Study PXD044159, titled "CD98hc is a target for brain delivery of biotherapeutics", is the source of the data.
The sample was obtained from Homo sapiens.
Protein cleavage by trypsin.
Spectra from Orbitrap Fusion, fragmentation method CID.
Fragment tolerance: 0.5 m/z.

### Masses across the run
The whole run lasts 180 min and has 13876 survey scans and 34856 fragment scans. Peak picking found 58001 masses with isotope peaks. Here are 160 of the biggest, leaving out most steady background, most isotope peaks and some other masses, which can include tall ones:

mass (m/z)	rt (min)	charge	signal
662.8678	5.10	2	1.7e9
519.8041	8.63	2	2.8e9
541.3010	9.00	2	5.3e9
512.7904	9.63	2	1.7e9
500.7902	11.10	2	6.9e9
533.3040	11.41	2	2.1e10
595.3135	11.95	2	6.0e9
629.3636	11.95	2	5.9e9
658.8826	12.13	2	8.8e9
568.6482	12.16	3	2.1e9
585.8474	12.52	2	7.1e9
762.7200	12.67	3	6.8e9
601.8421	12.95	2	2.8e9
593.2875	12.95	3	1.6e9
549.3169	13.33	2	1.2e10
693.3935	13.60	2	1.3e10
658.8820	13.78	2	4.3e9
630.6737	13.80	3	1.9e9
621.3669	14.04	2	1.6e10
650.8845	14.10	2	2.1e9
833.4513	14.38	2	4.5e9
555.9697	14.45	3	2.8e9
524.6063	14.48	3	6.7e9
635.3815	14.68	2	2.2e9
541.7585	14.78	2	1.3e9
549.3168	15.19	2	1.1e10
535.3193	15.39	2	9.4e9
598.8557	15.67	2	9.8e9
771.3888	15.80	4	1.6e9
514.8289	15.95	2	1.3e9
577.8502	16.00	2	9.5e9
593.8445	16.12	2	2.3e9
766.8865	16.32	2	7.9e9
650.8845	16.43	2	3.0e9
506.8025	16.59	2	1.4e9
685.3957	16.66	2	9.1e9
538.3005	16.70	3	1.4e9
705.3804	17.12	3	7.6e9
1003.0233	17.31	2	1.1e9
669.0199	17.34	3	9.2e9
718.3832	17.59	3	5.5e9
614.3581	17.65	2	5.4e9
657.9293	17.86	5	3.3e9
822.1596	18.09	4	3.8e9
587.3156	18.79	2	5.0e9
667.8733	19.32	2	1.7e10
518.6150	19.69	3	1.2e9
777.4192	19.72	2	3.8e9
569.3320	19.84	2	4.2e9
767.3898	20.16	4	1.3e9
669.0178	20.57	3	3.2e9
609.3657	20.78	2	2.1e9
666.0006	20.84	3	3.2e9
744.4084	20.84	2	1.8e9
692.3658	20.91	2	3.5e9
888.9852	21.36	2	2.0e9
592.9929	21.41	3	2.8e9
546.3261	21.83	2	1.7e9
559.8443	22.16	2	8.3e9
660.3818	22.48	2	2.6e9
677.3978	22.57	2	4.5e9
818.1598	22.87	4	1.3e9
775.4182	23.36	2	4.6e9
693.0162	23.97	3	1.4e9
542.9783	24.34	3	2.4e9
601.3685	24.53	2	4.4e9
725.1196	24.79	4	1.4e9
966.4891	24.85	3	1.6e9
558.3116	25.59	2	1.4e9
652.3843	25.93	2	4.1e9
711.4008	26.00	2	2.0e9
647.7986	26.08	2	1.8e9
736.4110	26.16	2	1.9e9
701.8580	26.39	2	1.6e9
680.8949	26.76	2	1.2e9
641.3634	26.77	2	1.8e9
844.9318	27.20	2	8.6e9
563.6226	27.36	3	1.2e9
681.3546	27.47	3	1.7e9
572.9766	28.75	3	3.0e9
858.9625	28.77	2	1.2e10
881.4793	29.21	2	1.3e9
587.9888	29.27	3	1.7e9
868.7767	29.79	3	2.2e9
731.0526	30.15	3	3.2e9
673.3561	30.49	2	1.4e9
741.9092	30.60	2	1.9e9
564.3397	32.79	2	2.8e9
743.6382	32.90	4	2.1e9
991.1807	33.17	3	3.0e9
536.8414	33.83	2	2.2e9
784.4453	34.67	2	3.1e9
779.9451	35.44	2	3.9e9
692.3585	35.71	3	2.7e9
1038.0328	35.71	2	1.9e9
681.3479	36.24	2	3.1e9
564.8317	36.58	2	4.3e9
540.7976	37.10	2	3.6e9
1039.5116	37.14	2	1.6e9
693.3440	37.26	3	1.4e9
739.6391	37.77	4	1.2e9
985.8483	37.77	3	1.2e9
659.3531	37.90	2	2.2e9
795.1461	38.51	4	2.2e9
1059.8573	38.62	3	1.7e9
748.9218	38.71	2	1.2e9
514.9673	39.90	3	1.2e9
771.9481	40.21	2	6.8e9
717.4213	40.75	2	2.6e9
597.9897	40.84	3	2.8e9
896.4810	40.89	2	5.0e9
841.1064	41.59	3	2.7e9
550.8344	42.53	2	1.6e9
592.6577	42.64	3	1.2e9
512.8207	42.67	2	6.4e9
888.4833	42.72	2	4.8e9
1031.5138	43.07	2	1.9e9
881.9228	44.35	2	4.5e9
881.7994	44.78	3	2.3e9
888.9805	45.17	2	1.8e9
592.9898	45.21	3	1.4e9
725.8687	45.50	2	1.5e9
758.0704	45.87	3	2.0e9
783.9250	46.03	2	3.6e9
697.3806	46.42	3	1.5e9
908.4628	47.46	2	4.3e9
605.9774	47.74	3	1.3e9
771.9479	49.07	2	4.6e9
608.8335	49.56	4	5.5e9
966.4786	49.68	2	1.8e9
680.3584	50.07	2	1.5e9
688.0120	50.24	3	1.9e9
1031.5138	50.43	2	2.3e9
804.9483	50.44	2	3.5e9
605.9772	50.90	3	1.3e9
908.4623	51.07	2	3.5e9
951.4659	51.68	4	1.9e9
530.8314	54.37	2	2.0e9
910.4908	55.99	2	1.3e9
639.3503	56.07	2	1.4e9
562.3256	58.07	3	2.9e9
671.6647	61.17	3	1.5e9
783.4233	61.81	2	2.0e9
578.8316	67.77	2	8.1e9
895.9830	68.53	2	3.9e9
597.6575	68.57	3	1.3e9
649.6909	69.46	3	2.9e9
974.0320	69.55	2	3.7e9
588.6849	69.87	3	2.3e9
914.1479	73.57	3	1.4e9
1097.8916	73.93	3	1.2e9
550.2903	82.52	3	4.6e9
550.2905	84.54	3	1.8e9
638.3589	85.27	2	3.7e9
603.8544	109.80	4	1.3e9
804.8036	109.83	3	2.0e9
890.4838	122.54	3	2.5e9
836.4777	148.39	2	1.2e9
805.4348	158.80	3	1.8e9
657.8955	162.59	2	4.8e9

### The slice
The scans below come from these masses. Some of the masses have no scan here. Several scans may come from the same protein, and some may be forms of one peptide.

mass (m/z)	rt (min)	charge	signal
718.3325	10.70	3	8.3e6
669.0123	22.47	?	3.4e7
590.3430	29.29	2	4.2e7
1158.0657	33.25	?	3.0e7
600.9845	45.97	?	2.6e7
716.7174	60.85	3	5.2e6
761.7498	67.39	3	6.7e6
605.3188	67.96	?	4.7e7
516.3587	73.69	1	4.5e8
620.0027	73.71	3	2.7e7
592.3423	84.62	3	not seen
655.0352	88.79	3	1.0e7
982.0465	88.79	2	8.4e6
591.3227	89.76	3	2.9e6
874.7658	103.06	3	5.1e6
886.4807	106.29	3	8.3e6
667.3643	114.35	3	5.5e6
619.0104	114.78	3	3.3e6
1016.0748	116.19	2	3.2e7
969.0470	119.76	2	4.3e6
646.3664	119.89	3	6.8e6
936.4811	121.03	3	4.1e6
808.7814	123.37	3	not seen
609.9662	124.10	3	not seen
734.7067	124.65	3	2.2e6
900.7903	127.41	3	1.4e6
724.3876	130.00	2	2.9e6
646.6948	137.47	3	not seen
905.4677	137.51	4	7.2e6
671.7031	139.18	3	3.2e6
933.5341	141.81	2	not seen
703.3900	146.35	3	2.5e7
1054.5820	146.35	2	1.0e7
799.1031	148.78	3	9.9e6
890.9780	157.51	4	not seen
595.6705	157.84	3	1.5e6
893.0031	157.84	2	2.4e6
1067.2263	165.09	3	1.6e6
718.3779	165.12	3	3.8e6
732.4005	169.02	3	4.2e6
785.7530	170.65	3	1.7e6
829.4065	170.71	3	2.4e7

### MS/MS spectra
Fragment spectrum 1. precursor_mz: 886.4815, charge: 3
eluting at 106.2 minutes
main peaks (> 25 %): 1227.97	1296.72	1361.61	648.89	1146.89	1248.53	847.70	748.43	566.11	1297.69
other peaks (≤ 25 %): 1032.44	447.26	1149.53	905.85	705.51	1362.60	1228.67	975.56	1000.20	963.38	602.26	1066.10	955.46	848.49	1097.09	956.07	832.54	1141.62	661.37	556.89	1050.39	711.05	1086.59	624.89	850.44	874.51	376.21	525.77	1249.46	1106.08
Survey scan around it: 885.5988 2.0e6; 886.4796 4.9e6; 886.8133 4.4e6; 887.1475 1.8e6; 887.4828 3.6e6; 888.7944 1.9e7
Explained peaks:
376.21 y1+
447.26 y2+
525.77 b8++
556.89 y8++
602.26 b4+
624.89 b10++
648.89 y10++
661.37 y4+
705.51 y11++
748.43 y5+
847.70 y14++ or y6+
905.85 b15++ or y15++
955.46 b16++
963.38 b7+
975.56 y7+
1032.44 b8-H2O+
1050.39 b8+
1097.09 b19-H2O++
1106.08 b19++
1141.62 b20++
1149.53 b9+
1248.53 b10+
1249.46 b10+ 13C
1296.72 y10+
1297.69 y10+ 13C
1361.61 b11+
1362.60 b11+ 13C
Assignment: (+229.16)-DSAVMDDSVVIPSHQVSTLAK(+229.16), 0.99
Source protein: Ankyrin-2 (ANK2, Q01484)

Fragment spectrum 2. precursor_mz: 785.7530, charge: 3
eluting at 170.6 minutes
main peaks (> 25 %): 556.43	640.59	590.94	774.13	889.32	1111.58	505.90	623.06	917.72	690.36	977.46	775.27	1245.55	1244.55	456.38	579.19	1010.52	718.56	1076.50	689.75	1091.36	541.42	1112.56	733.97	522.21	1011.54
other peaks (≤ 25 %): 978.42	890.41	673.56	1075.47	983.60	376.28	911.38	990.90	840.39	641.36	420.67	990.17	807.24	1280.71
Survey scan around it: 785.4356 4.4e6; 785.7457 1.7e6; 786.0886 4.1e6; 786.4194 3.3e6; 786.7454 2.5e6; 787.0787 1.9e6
Explained peaks:
420.67 b6++
522.21 y4+
579.19 y5+
623.06 y12++
640.59 b11++
673.56 y13++
690.36 b12++
718.56 b13++
807.24 y7+
840.39 b6+
889.32 b16++
911.38 b7+
917.72 b17++
977.46 y9+
978.42 y9+ 13C
1010.52 b8+
1011.54 b8+ 13C
1076.50 y10+
1091.36 b20++
1111.58 b9+
1112.56 b9+ 13C
1244.55 y12+
Assignment: (+229.16)-AEEPLAAVTPAVGLDLGMDTR, 0.90
Source protein: Amphiphysin (AMPH, P49418)

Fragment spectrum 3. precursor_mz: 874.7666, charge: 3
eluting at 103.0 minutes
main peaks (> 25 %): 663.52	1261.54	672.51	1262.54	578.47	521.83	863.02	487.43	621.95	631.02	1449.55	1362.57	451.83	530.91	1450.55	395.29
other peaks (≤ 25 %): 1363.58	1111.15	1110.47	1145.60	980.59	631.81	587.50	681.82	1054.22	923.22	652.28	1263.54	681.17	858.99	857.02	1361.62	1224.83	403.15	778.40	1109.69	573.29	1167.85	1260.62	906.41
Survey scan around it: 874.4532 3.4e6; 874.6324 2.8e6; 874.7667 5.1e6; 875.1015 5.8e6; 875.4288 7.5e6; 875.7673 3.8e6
Explained peaks:
395.29 b5++
403.15 y3+
451.83 b6++
487.43 b7++
530.91 b8++
587.50 b9++
621.95 b10-H2O++
631.02 b10++
652.28 b4+
663.52 y5+
672.51 b11-H2O++
681.82 y11++ or b11++
778.40 y6+
858.99 b14++
906.41 y7+
923.22 b15++
980.59 b16++
1054.22 b17++
1110.47 b18++
1145.60 a9+
1167.85 b19++
1224.83 b20++
1260.62 b10+
1261.54 y10+
1262.54 y10+ 13C
1361.62 b11+
1362.57 y11+
1363.58 y11+ 13C
1449.55 y12+
1450.55 y12+ 13C
Assignment: (+229.16)-MYGAHLASISTPEEQDFINNR, 0.99
Source protein: Brevican core protein (BCAN, Q96GW7)

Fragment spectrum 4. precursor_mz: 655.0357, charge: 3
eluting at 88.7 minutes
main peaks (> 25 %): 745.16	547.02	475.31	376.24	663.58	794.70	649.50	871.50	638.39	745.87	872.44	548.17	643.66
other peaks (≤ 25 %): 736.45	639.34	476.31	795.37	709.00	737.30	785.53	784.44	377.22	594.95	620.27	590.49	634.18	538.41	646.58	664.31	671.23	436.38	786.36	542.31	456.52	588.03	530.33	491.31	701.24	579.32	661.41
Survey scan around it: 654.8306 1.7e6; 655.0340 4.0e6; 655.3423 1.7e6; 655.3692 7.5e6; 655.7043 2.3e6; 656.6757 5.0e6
Explained peaks:
376.24 y1+
377.22 y1+ 13C
436.38 b6++
475.31 y2+
476.31 y2+ 13C
542.31 b3+ or b8++
547.02 y7++
590.49 y8++ or b9-H2O++
638.39 y3+
663.58 b10++
745.16 b11++
784.44 b5+
785.53 b12-H2O++
794.70 b12++
871.50 b6+
Assignment: (+229.16)-QAIELSPDNQYVK(+229.16), 0.99
Source protein: Interferon-induced protein with tetratricopeptide repeats 3 (IFIT3, O14879)

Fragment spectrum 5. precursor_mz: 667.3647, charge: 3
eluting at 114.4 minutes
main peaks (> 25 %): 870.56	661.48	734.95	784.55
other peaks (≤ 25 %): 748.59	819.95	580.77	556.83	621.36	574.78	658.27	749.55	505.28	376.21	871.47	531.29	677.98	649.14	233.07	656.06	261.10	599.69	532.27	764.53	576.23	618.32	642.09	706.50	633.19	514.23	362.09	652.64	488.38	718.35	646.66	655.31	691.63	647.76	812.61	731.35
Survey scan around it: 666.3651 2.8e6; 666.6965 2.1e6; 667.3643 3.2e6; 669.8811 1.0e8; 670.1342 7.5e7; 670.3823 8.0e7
Explained peaks:
233.07 a2+
261.10 b2+
362.09 b3+
376.21 y1+
505.28 y2+
514.23 b5-H2O+
556.83 y7++
580.77 y13+++
621.36 y8++
661.48 precursor-H2O+++
677.98 y9++
734.95 y10++
748.59 b13++
784.55 y11++
819.95 y12++
870.56 y13++
Assignment: FLTAVNLEHPEMLEK(+229.16), 0.99
Source protein: Glutathione S-transferase kappa 1 (GSTK1, Q9Y2Q3)

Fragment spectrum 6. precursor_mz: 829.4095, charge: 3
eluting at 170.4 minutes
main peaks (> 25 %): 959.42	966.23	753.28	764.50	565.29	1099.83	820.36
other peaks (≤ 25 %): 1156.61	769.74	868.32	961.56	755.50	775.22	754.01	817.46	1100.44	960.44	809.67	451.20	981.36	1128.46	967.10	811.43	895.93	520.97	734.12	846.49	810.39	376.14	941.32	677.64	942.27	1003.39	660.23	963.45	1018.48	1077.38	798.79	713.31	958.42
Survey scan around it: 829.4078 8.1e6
Explained peaks:
451.20 y3+
565.29 y4+
753.28 y6+
755.50 y13-H2O++
764.50 y13++
810.39 b13++
846.49 b6+
868.32 y7+
895.93 b15++
941.32 b7-H2O+
959.42 b7+
960.44 b7+ 13C
961.56 b16++
963.45 y8-H2O+
981.36 y8+
1018.48 b17++
1099.83 b18++
1128.46 y9+
1156.61 b19++
Assignment: (+229.16)-ELGDDSLPSSQFLDGMNYLR, 0.90
Source protein: Ankyrin-2 (ANK2, Q01484)

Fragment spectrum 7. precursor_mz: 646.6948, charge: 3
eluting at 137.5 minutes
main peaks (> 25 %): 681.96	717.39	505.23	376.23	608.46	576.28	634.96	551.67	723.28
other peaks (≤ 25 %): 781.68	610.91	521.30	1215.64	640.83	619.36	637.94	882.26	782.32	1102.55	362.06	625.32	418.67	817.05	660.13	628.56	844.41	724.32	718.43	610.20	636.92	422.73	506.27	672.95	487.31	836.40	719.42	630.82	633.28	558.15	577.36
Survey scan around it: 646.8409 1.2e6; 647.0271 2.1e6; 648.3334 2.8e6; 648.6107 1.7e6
Explained peaks:
362.06 y4++
376.23 y1+
418.67 y5++
422.73 b5++
505.23 y2+
506.27 y2+ 13C
551.67 b7++
576.28 y3+
577.36 y3+ 13C
608.46 b8++
640.83 precursor-H2O+++
672.95 b9-H2O++
681.96 b9++
717.39 b10++
723.28 y4+
724.32 y4+ 13C
781.68 b11++
836.40 y5+
844.41 b5+
1102.55 b7+
1215.64 b8+
Assignment: (+229.16)-LIQLM(+15.99)EEIM(+15.99)AEK(+229.16), 0.99
Source protein: Probable ATP-dependent RNA helicase DDX17 (DDX17, Q92841)

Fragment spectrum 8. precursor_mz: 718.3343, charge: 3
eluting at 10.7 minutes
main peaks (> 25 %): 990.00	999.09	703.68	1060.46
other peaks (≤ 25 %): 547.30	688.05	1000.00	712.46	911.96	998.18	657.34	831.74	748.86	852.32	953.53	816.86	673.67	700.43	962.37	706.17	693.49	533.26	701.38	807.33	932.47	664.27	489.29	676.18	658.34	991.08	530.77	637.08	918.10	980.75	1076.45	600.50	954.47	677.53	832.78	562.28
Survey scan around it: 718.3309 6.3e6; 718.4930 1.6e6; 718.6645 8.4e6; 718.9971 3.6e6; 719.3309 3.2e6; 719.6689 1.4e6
Explained peaks:
530.77 y10++
547.30 b7++
673.67 b10++
676.18 b4+
706.17 y6+
712.46 precursor-H2O+++
807.33 y7+
816.86 b13++
852.32 b14++
911.96 y16++
932.47 b15++
990.00 b16++
1060.46 y10+
1076.45 b7-NH3+
Assignment: (+229.16)-TGQC(+57.02)TC(+57.02)RPGVTGQAC(+57.02)DR, 0.99
Source protein: Laminin subunit gamma-3 (LAMC3, Q9Y6N6)

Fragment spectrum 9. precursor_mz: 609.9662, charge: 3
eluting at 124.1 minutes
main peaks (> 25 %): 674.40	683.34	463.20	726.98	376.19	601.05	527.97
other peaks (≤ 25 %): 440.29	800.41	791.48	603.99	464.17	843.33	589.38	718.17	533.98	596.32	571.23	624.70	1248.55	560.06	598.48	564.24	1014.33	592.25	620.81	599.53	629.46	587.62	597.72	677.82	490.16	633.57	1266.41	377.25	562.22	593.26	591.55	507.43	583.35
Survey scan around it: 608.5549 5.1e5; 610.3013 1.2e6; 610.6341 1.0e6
Explained peaks:
376.19 y1+
377.25 y1+ 13C
440.29 b4+
463.20 y2+
464.17 y2+ 13C
490.16 y8++
562.22 y3+
571.23 b5+
603.99 precursor-H2O+++
624.70 b12-H2O++
629.46 y10++
633.57 b12++
674.40 b13-H2O++
683.34 b13++
718.17 b6+
726.98 b14++
791.48 y13-H2O++
800.41 y13++
1248.55 b12-H2O+
1266.41 b12+
Assignment: DIPNMFMDSAGSVSK(+229.16), 0.99
Source protein: Erlin-2 (ERLIN2, O94905)

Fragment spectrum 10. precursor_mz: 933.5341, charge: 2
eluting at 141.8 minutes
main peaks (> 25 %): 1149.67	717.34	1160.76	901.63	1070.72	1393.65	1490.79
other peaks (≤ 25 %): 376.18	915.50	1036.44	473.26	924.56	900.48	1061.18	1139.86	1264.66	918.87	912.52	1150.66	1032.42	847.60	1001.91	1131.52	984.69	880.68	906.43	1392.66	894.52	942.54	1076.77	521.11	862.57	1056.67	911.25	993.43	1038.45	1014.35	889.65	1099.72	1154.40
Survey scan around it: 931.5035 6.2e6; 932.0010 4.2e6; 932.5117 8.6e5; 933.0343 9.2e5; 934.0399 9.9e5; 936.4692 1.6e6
Explained peaks:
376.18 y1+
473.26 a3+ or y2-H2O+
717.34 b5+
862.57 y5-H2O+
924.56 precursor-H2O++
1099.72 b9+
1149.67 y8+
1150.66 y8+ 13C
1264.66 y9+
1490.79 b12+
Assignment: (+229.16)-EAATN(+0.98)GVLLYLDK(+229.16), 0.98
Source protein: Cerebellin-4 (CBLN4, Q9NTU7)

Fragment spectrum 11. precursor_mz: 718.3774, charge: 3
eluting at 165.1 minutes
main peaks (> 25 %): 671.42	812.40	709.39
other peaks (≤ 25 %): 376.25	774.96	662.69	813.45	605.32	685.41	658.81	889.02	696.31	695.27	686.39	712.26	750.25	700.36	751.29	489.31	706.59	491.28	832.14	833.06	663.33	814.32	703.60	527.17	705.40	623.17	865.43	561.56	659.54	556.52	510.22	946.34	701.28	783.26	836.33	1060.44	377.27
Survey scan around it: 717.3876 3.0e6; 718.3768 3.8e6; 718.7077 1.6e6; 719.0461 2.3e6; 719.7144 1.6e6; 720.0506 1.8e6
Explained peaks:
376.25 y1+
377.27 y1+ 13C
491.28 y2+
510.22 b5-NH3+
527.17 b5+
605.32 y3+
671.42 y9++
685.41 a6+
695.27 b6-H2O+
696.31 b6-NH3+
700.36 y4-H2O+
701.28 y4-H2O+ 13C
709.39 b12-H2O++
774.96 b13++
812.40 b7+
813.45 b7+ 13C
832.14 b14++
865.43 y5+
Assignment: VADQLWVPDTYFLNDK(+229.16), 0.90
Source protein: Gamma-aminobutyric acid receptor subunit beta-2 (GABRB2, P47870) (or a close relative)

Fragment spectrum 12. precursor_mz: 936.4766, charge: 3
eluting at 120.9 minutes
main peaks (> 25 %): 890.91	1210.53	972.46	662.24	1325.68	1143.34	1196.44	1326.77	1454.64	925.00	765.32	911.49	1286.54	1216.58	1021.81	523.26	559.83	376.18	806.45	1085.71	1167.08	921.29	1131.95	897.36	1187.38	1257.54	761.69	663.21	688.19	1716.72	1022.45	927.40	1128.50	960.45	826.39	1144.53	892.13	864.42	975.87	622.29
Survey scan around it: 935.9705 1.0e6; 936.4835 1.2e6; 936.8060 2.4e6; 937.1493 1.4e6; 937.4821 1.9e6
Explained peaks:
376.18 y1+
523.26 y2+
559.83 b6++
688.19 b8++
761.69 b9++
765.32 y4+
826.39 b10++
864.42 y5+
890.91 b11++
972.46 b12++
1021.81 b13++
1085.71 b14++
1131.95 y14++
1143.34 b15++
1196.44 y15++
1216.58 b16++
Assignment: (+229.16)-ADETK(+229.16)DEQFEEYVQNFK(+229.16), 0.90
Source protein: Amphiphysin (AMPH, P49418)

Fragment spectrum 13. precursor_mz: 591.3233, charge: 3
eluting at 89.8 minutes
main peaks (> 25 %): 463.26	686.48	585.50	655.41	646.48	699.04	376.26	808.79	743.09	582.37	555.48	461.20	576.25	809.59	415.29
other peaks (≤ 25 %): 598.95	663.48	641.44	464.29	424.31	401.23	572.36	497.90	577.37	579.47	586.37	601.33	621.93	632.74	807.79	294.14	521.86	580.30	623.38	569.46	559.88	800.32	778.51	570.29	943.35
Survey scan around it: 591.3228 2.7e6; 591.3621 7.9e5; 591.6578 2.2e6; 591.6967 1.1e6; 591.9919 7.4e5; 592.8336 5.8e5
Explained peaks:
294.14 b2+
376.26 y1+
415.29 b7-H2O++
424.31 b7++
463.26 y2+
464.29 y2+ 13C
497.90 b8++
555.48 b9++
576.25 y3+
585.50 precursor-H2O+++
598.95 b10++
601.33 b5-H2O+
655.41 b11++
663.48 y4+
699.04 b12++
778.51 y5+
Assignment: HRPDLLDFDSLSK(+229.16), 0.99
Source protein: MICAL-like protein 1 (MICALL1, Q8N3F8)

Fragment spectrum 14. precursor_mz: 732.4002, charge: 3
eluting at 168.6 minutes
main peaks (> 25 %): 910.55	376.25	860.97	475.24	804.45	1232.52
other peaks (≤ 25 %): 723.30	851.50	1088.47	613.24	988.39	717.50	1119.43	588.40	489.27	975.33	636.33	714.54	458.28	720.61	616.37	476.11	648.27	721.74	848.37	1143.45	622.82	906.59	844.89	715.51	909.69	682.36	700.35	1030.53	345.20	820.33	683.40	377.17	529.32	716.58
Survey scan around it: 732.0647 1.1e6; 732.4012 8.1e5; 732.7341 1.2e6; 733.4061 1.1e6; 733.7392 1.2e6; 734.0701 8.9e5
Explained peaks:
345.20 b1+
376.25 y1+
377.17 y1+ 13C
458.28 y2-NH3+
475.24 y2+
476.11 y2+ 13C
489.27 a3+
588.40 y3+
622.82 b10++
700.35 y4-NH3+
717.50 y4+
804.45 b13++
820.33 b6+
860.97 b14++
910.55 b15++
1030.53 b8+
1143.45 b9+
Assignment: (+229.16)-DGDESSPILTSFELVK(+229.16), 0.99
Source protein: Phosphatidylinositol 3-kinase catalytic subunit type 3 (PIK3C3, Q8NEB9)

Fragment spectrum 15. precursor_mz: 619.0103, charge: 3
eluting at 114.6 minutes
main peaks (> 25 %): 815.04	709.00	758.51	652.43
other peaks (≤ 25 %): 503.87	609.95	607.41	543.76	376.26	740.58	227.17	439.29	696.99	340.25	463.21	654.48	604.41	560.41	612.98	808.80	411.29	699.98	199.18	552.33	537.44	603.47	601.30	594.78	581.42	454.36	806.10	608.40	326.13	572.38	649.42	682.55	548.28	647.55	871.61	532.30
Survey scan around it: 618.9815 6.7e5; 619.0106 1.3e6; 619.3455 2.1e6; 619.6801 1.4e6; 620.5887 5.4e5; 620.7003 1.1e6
Explained peaks:
199.18 a2+
227.17 b2+
340.25 b3+
376.26 y1+
411.29 a4+
439.29 b4+
463.21 y2+
543.76 y12+++
552.33 b5+
652.43 y9++
696.99 b12++
709.00 y10++
740.58 b13++
758.51 y11++
815.04 y12++
871.61 y13++
Assignment: ILLVIDDAHTDWSK(+229.16), 0.99
Source protein: Synapsin-3 (SYN3, O14994)

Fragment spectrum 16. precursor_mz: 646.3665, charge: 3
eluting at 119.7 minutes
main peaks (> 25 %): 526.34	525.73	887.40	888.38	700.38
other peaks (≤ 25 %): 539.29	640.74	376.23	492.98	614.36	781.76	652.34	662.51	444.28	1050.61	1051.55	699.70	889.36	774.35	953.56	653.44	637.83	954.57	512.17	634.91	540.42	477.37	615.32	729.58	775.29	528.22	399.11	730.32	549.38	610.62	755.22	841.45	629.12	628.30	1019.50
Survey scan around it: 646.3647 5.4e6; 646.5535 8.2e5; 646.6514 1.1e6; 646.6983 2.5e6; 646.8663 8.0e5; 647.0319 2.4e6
Explained peaks:
376.23 y1+
444.28 b6++
477.37 y6++
492.98 b7++
525.73 y7++
539.29 y2+
540.42 y2+ 13C
628.30 b4-NH3+
637.83 y9-H2O++
652.34 y3+
700.38 b11++
774.35 b5+
775.29 b5+ 13C
887.40 b6+
953.56 y6+
1050.61 y7+
Assignment: (+229.16)-EASQELPPGFLYK(+229.16), 0.99
Source protein: Amphiphysin (AMPH, P49418)

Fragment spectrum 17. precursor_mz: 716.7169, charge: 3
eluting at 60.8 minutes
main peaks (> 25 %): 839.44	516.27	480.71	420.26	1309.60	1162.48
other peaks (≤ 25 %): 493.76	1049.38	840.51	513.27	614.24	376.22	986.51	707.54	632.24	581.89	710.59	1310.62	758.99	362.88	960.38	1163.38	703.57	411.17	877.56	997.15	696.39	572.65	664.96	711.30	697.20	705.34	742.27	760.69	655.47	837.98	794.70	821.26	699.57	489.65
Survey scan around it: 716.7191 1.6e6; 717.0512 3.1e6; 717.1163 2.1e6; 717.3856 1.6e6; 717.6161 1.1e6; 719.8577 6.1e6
Explained peaks:
376.22 y1+
420.26 y5++
480.71 b8-H2O++
489.65 b8++
493.76 y6++
513.27 y2+
516.27 b9-H2O++
572.65 b10-H2O++
581.89 b10++
614.24 y3+ or b4-H2O+
632.24 b4+
655.47 b11++
703.57 b12++
710.59 precursor-H2O+++
742.27 y4+
758.99 y12++ or b13-H2O++
839.44 y5+
840.51 y5+ 13C
960.38 b8-H2O+
986.51 y6+
1049.38 b9+
1162.48 b10+
1163.38 b10+ 13C
1309.60 b11+
1310.62 b11+ 13C
Assignment: (+229.16)-TEGDSSATALFPQTHK(+229.16), 0.99
Source protein: Ankyrin-2 (ANK2, Q01484)

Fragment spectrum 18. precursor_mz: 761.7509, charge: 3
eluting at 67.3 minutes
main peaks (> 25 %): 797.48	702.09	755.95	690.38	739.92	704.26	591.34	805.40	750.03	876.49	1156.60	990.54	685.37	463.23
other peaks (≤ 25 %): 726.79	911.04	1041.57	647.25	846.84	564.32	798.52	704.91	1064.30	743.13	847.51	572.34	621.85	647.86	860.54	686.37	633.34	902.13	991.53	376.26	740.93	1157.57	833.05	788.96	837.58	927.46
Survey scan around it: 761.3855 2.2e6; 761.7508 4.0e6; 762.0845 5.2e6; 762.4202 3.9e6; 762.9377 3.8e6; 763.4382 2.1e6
Explained peaks:
376.26 y1+
463.23 y2+
564.32 y8++
572.34 b4+
591.34 y3+
621.85 y9++
647.25 b10++
685.37 b5+
686.37 b5+ 13C
690.38 y4+
704.26 b11++
739.92 b12++
755.95 precursor-H2O+++
797.48 b13++
805.40 y5+
846.84 b14++
876.49 y6+
902.13 b15-H2O++
911.04 b15++
927.46 b7+
990.54 y7+
991.53 y7+ 13C
1041.57 b8+
1156.60 b9+
1157.57 b9+ 13C
Assignment: (+229.16)-SAALLLQ(+0.98)NDHNADVQSK(+229.16), 0.55; or (+229.16)-SAALLLQN(+0.98)DHNADVQSK(+229.16), 0.45
Too few site-determining ions to place the modification firmly.
Source protein: Ankyrin-2 (ANK2, Q01484)

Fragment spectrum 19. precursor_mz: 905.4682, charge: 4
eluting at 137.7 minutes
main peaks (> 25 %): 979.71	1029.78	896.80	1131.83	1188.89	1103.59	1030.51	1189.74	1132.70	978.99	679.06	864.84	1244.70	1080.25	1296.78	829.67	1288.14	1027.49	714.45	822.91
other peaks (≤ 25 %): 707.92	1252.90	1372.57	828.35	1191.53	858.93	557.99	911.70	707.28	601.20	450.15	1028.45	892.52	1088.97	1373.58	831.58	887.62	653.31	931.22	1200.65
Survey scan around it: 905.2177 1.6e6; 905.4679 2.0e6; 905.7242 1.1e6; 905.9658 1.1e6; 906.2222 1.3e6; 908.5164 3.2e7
Explained peaks:
557.99 b9++
601.20 b4+
653.31 y15+++
707.28 b12++
714.45 b5+
828.35 b6+
831.58 b14++
864.84 y21+++
978.99 y15++
1027.49 b8+
1028.45 b8+ 13C
1029.78 y16++
1131.83 y18++
1188.89 y19++
1252.90 y20++
Assignment: (+229.16)-EGANINAQSQNGFTPLYMAAQENHIDVVK(+229.16) at M+1, 0.80; or none of these, 0.20
Source protein: Ankyrin-2 (ANK2, Q01484), if the peptide is right

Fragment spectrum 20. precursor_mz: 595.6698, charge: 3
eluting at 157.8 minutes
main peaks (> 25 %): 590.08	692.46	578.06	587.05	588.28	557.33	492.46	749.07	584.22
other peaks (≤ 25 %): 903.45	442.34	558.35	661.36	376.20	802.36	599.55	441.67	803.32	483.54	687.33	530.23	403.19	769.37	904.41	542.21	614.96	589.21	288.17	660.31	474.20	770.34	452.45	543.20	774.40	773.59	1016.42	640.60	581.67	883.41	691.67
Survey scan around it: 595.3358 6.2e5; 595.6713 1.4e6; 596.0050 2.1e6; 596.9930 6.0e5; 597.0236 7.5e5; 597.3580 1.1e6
Explained peaks:
403.19 y3+
452.45 y8++
474.20 y4+
492.46 b7++
557.33 b3+
588.28 y5+
589.21 y5+ 13C
599.55 b9++
614.96 y11++
687.33 y6+
769.37 b5+
802.36 y7+
903.45 y8+
904.41 y8+ 13C
1016.42 y9+
Assignment: (+229.16)-ITIPDLTDVNAIDR, 0.99
Source protein: Gamma-aminobutyric acid receptor subunit beta-2 (GABRB2, P47870)

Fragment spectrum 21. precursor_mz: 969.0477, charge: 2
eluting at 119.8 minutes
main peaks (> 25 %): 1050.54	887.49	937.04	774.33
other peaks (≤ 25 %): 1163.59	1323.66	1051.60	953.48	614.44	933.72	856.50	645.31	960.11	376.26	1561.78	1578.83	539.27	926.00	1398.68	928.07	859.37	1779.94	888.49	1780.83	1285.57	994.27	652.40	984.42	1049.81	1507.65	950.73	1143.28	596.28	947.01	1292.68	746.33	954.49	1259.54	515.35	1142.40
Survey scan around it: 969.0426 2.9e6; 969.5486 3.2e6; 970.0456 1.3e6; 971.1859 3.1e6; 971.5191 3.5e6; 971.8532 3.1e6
Same neutral mass as scan 16, at another charge and at about the same time. The peaks in common include scan 16's b5+, b6+, y1+, y2+, y3+, y6+ and y7+.
Explained peaks:
376.26 y1+
539.27 y2+
645.31 b4+
652.40 y3+
746.33 a5+
774.33 b5+
856.50 y5+
859.37 a6+
887.49 b6+
888.49 b6+ 13C
953.48 y6+
954.49 y6+ 13C
960.11 precursor-H2O++
984.42 b7+
1050.54 y7+
1051.60 y7+ 13C
1163.59 y8+
1285.57 b10+
1292.68 y9+
1398.68 b11+
1507.65 y11+
1578.83 y12+
Assignment: (+229.16)-EASQELPPGFLYK(+229.16), 0.99
Source protein: Amphiphysin (AMPH, P49418)

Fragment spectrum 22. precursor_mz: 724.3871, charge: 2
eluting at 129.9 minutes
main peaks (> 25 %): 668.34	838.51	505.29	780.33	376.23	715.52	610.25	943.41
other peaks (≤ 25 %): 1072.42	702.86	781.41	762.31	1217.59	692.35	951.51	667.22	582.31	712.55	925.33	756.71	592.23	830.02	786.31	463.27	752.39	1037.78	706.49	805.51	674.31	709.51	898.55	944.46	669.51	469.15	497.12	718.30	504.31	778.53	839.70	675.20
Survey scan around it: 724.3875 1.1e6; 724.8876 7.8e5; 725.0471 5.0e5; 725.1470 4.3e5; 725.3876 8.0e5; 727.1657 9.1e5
Explained peaks:
376.23 y1+
469.15 a4+
497.12 b4+
505.29 y2+
582.31 a5+
592.23 b5-H2O+
610.25 b5+
667.22 b6+
668.34 y3+
669.51 y3+ 13C
715.52 precursor-H2O++
752.39 a7+
762.31 b7-H2O+
780.33 b7+
781.41 y4+
838.51 y5+
839.70 y5+ 13C
925.33 b8-H2O+
943.41 b8+
944.46 b8+ 13C
951.51 y6+
1072.42 b9+
Assignment: FSDFLGLYEK(+229.16), 0.99
Source protein: Sorting nexin-1 (SNX1, Q13596)

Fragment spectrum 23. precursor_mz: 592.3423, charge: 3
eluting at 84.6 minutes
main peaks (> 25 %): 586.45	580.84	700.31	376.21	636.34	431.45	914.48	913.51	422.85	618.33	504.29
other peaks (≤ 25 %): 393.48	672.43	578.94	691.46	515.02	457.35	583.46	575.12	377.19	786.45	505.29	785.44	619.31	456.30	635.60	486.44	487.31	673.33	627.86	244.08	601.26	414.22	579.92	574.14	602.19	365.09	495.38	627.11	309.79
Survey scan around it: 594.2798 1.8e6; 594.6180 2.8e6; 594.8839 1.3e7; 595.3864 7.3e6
Explained peaks:
309.79 y3++
376.21 y1+
377.19 y1+ 13C
393.48 b5++
431.45 y5++
456.30 b2+
457.35 b6++
495.38 y6++
504.29 y2+
515.02 b7++
578.94 b8++
618.33 y3+
636.34 b9++
672.43 b4+
673.33 b4+ 13C
700.31 b10++
785.44 b5+
913.51 b6+
Assignment: (+229.16)-LITDLQDQNQK(+229.16) at M+1, 0.90
Source protein: Kinesin-1 heavy chain (KIF5B, P33176)

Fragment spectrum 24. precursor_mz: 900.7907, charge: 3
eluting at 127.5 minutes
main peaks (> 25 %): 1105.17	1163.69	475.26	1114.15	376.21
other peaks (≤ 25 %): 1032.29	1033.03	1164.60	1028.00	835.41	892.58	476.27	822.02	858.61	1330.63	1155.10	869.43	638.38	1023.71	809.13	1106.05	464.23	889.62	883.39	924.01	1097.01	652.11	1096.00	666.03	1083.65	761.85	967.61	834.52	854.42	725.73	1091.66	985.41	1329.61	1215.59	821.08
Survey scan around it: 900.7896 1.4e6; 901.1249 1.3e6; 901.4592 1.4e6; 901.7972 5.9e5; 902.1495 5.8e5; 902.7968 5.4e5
Explained peaks:
376.21 y1+
464.23 b2+
475.26 y2+
476.27 y2+ 13C
638.38 y3+
809.13 b14++
854.42 y5+
858.61 b15++
924.01 b16++
967.61 y6-H2O+
985.41 y6+
1032.29 b18++
1329.61 b11+
Assignment: (+229.16)-YAPSENGPNGISAEVMDTYVK(+229.16), 0.90
Source protein: Phosphatidylinositol 3-kinase catalytic subunit type 3 (PIK3C3, Q8NEB9)

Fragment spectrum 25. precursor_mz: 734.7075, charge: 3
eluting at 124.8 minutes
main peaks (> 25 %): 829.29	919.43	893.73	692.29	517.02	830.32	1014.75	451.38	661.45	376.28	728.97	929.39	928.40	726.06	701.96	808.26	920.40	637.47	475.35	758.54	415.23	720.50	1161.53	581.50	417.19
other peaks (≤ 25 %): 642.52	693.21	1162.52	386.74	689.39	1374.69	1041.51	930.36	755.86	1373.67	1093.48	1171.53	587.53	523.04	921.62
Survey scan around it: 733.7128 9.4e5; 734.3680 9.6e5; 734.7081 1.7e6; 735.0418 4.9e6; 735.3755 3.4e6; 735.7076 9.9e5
Explained peaks:
415.23 y6++
417.19 y3+
581.50 b8++
642.52 y10++
689.39 b4+
692.29 y5+
693.21 y5+ 13C
728.97 precursor-H2O+++
755.86 b11++
829.29 y6+
830.32 y6+ 13C
893.73 b13++
919.43 b6+
920.40 b6+ 13C
928.40 y7+
1014.75 b15++
1041.51 y8+
1161.53 b8+
1162.52 b8+ 13C
1373.67 b10+
1374.69 b10+ 13C
Assignment: (+229.16)-MTNLTELELVHC(+57.02)DLER, 0.99
Source protein: Volume-regulated anion channel subunit LRRC8C (LRRC8C, Q8TDW0)

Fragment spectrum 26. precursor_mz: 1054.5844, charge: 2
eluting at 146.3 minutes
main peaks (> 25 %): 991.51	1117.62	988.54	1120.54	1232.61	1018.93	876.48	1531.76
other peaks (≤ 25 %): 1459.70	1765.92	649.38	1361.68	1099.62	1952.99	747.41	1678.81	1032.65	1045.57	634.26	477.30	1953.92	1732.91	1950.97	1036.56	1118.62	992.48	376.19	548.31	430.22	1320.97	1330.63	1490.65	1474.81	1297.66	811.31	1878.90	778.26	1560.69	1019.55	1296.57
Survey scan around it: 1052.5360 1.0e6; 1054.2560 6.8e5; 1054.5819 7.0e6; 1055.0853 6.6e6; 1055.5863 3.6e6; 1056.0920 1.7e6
Explained peaks:
376.19 y1+
430.22 b2+
477.30 y2+
548.31 y3+
634.26 b4+
649.38 y4+
747.41 b5+
778.26 y5+
876.48 b6+
988.54 y7+
991.51 b7+
992.48 b7+ 13C
1045.57 precursor-H2O++
1099.62 y8-H2O+
1117.62 y8+
1118.62 y8+ 13C
1120.54 b8+
1232.61 y9+
1330.63 b10+
1361.68 y10+
1459.70 b11+
1474.81 y11+
1531.76 y12+
1560.69 b12+
1678.81 y13+
1732.91 b14+
1765.92 y14+
Assignment: (+229.16)-LSFGLEDEPLETATK(+229.16), 0.99
Source protein: Erlin-2 (ERLIN2, O94905)

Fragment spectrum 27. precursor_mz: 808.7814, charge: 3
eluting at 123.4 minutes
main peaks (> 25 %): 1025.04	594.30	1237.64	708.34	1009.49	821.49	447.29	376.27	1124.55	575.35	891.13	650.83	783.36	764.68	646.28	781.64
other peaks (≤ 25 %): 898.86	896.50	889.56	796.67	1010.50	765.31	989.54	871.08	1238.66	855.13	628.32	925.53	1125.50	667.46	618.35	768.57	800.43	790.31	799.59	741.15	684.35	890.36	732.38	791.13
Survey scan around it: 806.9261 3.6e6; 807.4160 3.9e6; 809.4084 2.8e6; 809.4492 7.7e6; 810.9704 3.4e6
Explained peaks:
376.27 y1+
447.29 y2+
575.35 y3+
594.30 y10++
628.32 y4-H2O+
646.28 y4+
650.83 y11++
684.35 b8+
708.34 y12++
764.68 y13++
768.57 b16++
783.36 b9+
821.49 y14++
871.08 y15++
889.56 y7+
896.50 b10+
925.53 b20++
989.54 b21++
1009.49 b11+
1010.50 b11+ 13C
1025.04 b22++
1124.55 b12+
1125.50 b12+ 13C
1237.64 b13+
1238.66 b13+ 13C
Assignment: LVGQGASAVLLDLPNSGGEAQAK(+229.16), 0.99
Source protein: 3-hydroxyacyl-CoA dehydrogenase type-2 (HSD17B10, Q99714)

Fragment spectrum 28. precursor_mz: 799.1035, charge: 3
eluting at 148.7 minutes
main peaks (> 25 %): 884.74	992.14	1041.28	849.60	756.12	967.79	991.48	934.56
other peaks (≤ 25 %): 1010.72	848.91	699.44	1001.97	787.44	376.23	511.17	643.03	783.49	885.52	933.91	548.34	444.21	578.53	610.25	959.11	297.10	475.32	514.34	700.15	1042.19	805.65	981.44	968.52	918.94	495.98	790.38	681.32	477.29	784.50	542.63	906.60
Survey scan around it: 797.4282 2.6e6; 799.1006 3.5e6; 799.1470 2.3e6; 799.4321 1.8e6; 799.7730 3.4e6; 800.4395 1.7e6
Explained peaks:
297.10 b3-H2O+
376.23 y1+
477.29 y2+
511.17 b5-H2O+
514.34 y8++
548.34 y3+
578.53 y10++
610.25 b6-H2O+
643.03 y11++
681.32 b7-H2O+
699.44 y12++ or b7+
756.12 y13++ or b16++
805.65 y14++
848.91 y15++
884.74 y16++
933.91 y17++
981.44 b10-NH3+
991.48 y18++
1010.72 b21++
1041.28 y19++
Assignment: EGQVDVASVLLEAGAAHSLATK(+229.16), 0.99
Source protein: Ankyrin-2 (ANK2, Q01484)

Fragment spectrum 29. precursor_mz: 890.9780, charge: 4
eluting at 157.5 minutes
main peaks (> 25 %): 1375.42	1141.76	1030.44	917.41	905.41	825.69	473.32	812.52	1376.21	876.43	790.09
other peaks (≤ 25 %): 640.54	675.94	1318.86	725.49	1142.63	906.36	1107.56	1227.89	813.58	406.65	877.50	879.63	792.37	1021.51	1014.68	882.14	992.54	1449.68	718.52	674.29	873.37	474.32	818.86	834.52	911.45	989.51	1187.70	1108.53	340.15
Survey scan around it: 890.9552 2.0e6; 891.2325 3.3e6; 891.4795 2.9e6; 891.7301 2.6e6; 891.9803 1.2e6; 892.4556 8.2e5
Explained peaks:
406.65 y5++
473.32 y2+
474.32 y2+ 13C
640.54 y9++
718.52 y10++
812.52 y5+
813.58 y5+ 13C
818.86 y20+++
834.52 y12++
876.43 b6-NH3+
877.50 b6-NH3+ 13C
1014.68 y16++
1107.56 b8+
1108.53 b8+ 13C
1141.76 b19++
1187.70 b9-NH3+
1227.89 y20++
1318.86 b22++
1375.42 b23++
Assignment: (+229.16)-LPEQPVDVPSEIADSSMTRPQELPELPK(+229.16), 0.90
Source protein: Protein SON (SON, P18583)

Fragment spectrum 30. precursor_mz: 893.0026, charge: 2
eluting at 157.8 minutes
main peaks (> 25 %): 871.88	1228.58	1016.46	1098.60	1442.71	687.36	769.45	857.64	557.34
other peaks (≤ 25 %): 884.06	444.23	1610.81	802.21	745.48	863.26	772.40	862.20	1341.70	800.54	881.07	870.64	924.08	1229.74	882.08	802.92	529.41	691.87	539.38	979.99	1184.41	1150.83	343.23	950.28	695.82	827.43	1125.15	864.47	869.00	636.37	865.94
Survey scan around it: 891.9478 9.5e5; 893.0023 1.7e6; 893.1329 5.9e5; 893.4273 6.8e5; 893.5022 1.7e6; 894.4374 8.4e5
The same neutral mass as scan 20, in a different charge state and at about the same time. Recurring here: that scan's b3+, b5+, y6+ and y9+.
Explained peaks:
343.23 b1+
444.23 b2+
529.41 a3+
539.38 b3-H2O+
557.34 b3+
636.37 b4-H2O+
687.36 y6+
769.45 b5+
884.06 precursor-H2O++
1016.46 y9+
1098.60 b8+
1228.58 y11+
1229.74 y11+ 13C
1341.70 y12+
1442.71 y13+
1610.81 b13+
Assignment: (+229.16)-ITIPDLTDVNAIDR, 0.99
Source protein: Gamma-aminobutyric acid receptor subunit beta-2 (GABRB2, P47870)

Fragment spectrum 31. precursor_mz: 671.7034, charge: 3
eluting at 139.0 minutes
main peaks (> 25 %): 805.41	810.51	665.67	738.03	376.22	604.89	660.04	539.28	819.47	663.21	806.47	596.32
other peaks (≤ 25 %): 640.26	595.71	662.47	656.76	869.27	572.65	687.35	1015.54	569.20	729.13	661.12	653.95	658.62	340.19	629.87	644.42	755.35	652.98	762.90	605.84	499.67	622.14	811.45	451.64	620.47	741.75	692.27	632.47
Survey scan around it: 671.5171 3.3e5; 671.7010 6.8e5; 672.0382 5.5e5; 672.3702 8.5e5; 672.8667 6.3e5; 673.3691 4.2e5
Explained peaks:
376.22 y1+
451.64 b6++
499.67 y6++
539.28 y2+
572.65 b8++
604.89 y8++
629.87 b9++
640.26 y3+
665.67 precursor-H2O+++
687.35 b10++
692.27 b4+
738.03 b11++
755.35 y4+
805.41 b5+
806.47 b5+ 13C
810.51 b12-H2O++
819.47 b12++
869.27 y5+
1015.54 b7+
Assignment: (+229.16)-AYDLLPIENDTYK(+229.16), 0.99
Source protein: Syntaxin-binding protein 3 (STXBP3, O00186)

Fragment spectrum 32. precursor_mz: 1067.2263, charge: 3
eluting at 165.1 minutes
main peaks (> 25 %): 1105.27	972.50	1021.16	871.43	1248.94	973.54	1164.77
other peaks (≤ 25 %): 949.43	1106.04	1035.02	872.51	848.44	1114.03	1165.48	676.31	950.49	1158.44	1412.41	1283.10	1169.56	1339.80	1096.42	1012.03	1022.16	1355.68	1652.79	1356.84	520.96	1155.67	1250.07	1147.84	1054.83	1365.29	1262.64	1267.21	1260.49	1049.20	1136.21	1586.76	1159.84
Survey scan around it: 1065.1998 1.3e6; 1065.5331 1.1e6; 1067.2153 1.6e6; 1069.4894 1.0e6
Explained peaks:
676.31 b4+
848.44 b6+
871.43 y6+
872.51 y6+ 13C
949.43 b7+
950.49 b7+ 13C
972.50 y7+
973.54 y7+ 13C
1012.03 b16-H2O++
1021.16 b16++
1105.27 b18-H2O++
1114.03 b18++
1155.67 b19-H2O++
1158.44 y9+
1164.77 b19++
1262.64 y21++
1355.68 b23++
1412.41 b24++
1652.79 b13+
Assignment: (+229.16)-EFAVTATPDQYSLC(+57.02)EVSVTPEGVIK(+229.16) at M+1, 0.90
Source protein: Rap guanine nucleotide exchange factor 2 (RAPGEF2, Q9Y4G8)

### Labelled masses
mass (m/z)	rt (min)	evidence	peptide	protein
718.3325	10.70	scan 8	(+229.16)-TGQC(+57.02)TC(+57.02)RPGVTGQAC(+57.02)DR	LAMC3
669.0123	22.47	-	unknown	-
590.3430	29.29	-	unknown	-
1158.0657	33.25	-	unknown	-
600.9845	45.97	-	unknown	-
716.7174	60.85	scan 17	(+229.16)-TEGDSSATALFPQTHK(+229.16)	ANK2
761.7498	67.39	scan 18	(+229.16)-SAALLLQ(+0.98)NDHNADVQSK(+229.16) (site uncertain)	ANK2
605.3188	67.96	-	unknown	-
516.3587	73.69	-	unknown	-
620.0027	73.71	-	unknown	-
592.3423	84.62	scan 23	(+229.16)-LITDLQDQNQK(+229.16) at M+1	KIF5B
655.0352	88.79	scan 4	(+229.16)-QAIELSPDNQYVK(+229.16)	IFIT3
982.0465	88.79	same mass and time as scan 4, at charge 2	(+229.16)-QAIELSPDNQYVK(+229.16)	IFIT3
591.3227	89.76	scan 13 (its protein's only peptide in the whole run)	HRPDLLDFDSLSK(+229.16)	MICALL1 (rests on one peptide)
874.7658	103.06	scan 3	(+229.16)-MYGAHLASISTPEEQDFINNR	BCAN
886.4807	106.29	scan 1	(+229.16)-DSAVMDDSVVIPSHQVSTLAK(+229.16)	ANK2
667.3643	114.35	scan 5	FLTAVNLEHPEMLEK(+229.16)	GSTK1
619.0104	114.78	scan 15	ILLVIDDAHTDWSK(+229.16)	SYN3
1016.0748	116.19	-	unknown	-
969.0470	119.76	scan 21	(+229.16)-EASQELPPGFLYK(+229.16)	AMPH
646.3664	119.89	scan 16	(+229.16)-EASQELPPGFLYK(+229.16)	AMPH
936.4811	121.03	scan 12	(+229.16)-ADETK(+229.16)DEQFEEYVQNFK(+229.16)	AMPH
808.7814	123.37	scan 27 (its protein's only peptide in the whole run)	LVGQGASAVLLDLPNSGGEAQAK(+229.16)	HSD17B10 (rests on one peptide)
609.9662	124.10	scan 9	DIPNMFMDSAGSVSK(+229.16)	ERLIN2
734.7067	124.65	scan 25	(+229.16)-MTNLTELELVHC(+57.02)DLER	LRRC8C
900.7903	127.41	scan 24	(+229.16)-YAPSENGPNGISAEVMDTYVK(+229.16)	PIK3C3
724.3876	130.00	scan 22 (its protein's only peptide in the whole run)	FSDFLGLYEK(+229.16)	SNX1 (rests on one peptide)
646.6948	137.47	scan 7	(+229.16)-LIQLM(+15.99)EEIM(+15.99)AEK(+229.16)	DDX17
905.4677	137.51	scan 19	(+229.16)-EGANINAQSQNGFTPLYMAAQENHIDVVK(+229.16) at M+1 (uncertain)	ANK2, if the peptide is right
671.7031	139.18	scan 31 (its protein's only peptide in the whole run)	(+229.16)-AYDLLPIENDTYK(+229.16)	STXBP3 (rests on one peptide)
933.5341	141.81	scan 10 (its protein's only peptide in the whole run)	(+229.16)-EAATN(+0.98)GVLLYLDK(+229.16)	CBLN4 (rests on one peptide)
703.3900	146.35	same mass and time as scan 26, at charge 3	(+229.16)-LSFGLEDEPLETATK(+229.16)	ERLIN2
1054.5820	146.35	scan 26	(+229.16)-LSFGLEDEPLETATK(+229.16)	ERLIN2
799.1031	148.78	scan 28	EGQVDVASVLLEAGAAHSLATK(+229.16)	ANK2
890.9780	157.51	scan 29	(+229.16)-LPEQPVDVPSEIADSSMTRPQELPELPK(+229.16)	SON
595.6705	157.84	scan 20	(+229.16)-ITIPDLTDVNAIDR	GABRB2
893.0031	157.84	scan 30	(+229.16)-ITIPDLTDVNAIDR	GABRB2
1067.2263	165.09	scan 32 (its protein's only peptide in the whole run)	(+229.16)-EFAVTATPDQYSLC(+57.02)EVSVTPEGVIK(+229.16) at M+1	RAPGEF2 (rests on one peptide)
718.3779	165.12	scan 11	VADQLWVPDTYFLNDK(+229.16)	GABRB2 (or a close relative)
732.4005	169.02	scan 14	(+229.16)-DGDESSPILTSFELVK(+229.16)	PIK3C3
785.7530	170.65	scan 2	(+229.16)-AEEPLAAVTPAVGLDLGMDTR	AMPH
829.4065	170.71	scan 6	(+229.16)-ELGDDSLPSSQFLDGMNYLR	ANK2

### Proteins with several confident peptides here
- Scans 1, 6, 17, 18 and 28: 5 peptides of Ankyrin-2 (ANK2, Q01484). These scans cover residues 207-223, 540-561, 869-888, 918-938 and 3731-3746 of its 3957 residues. Scan 19 may belong here too.
- Scans 2, 12, 16 and 21: 3 peptides of Amphiphysin (AMPH, P49418). These scans cover residues 31-47, 437-457 and 614-626 of its 695 residues.
- Scans 9 and 26: 2 peptides of Erlin-2 (ERLIN2, O94905). These scans cover residues 300-314 and 323-337 of its 339 residues.
- Scans 11, 20 and 30: 2 peptides of Gamma-aminobutyric acid receptor subunit beta-2 (GABRB2, P47870). These scans cover residues 111-126 and 476-489 of its 512 residues. 1 of the peptides could also come from a close relative.
- Scans 14 and 24: 2 peptides of Phosphatidylinositol 3-kinase catalytic subunit type 3 (PIK3C3, Q8NEB9). These scans cover residues 239-254 and 707-727 of its 887 residues.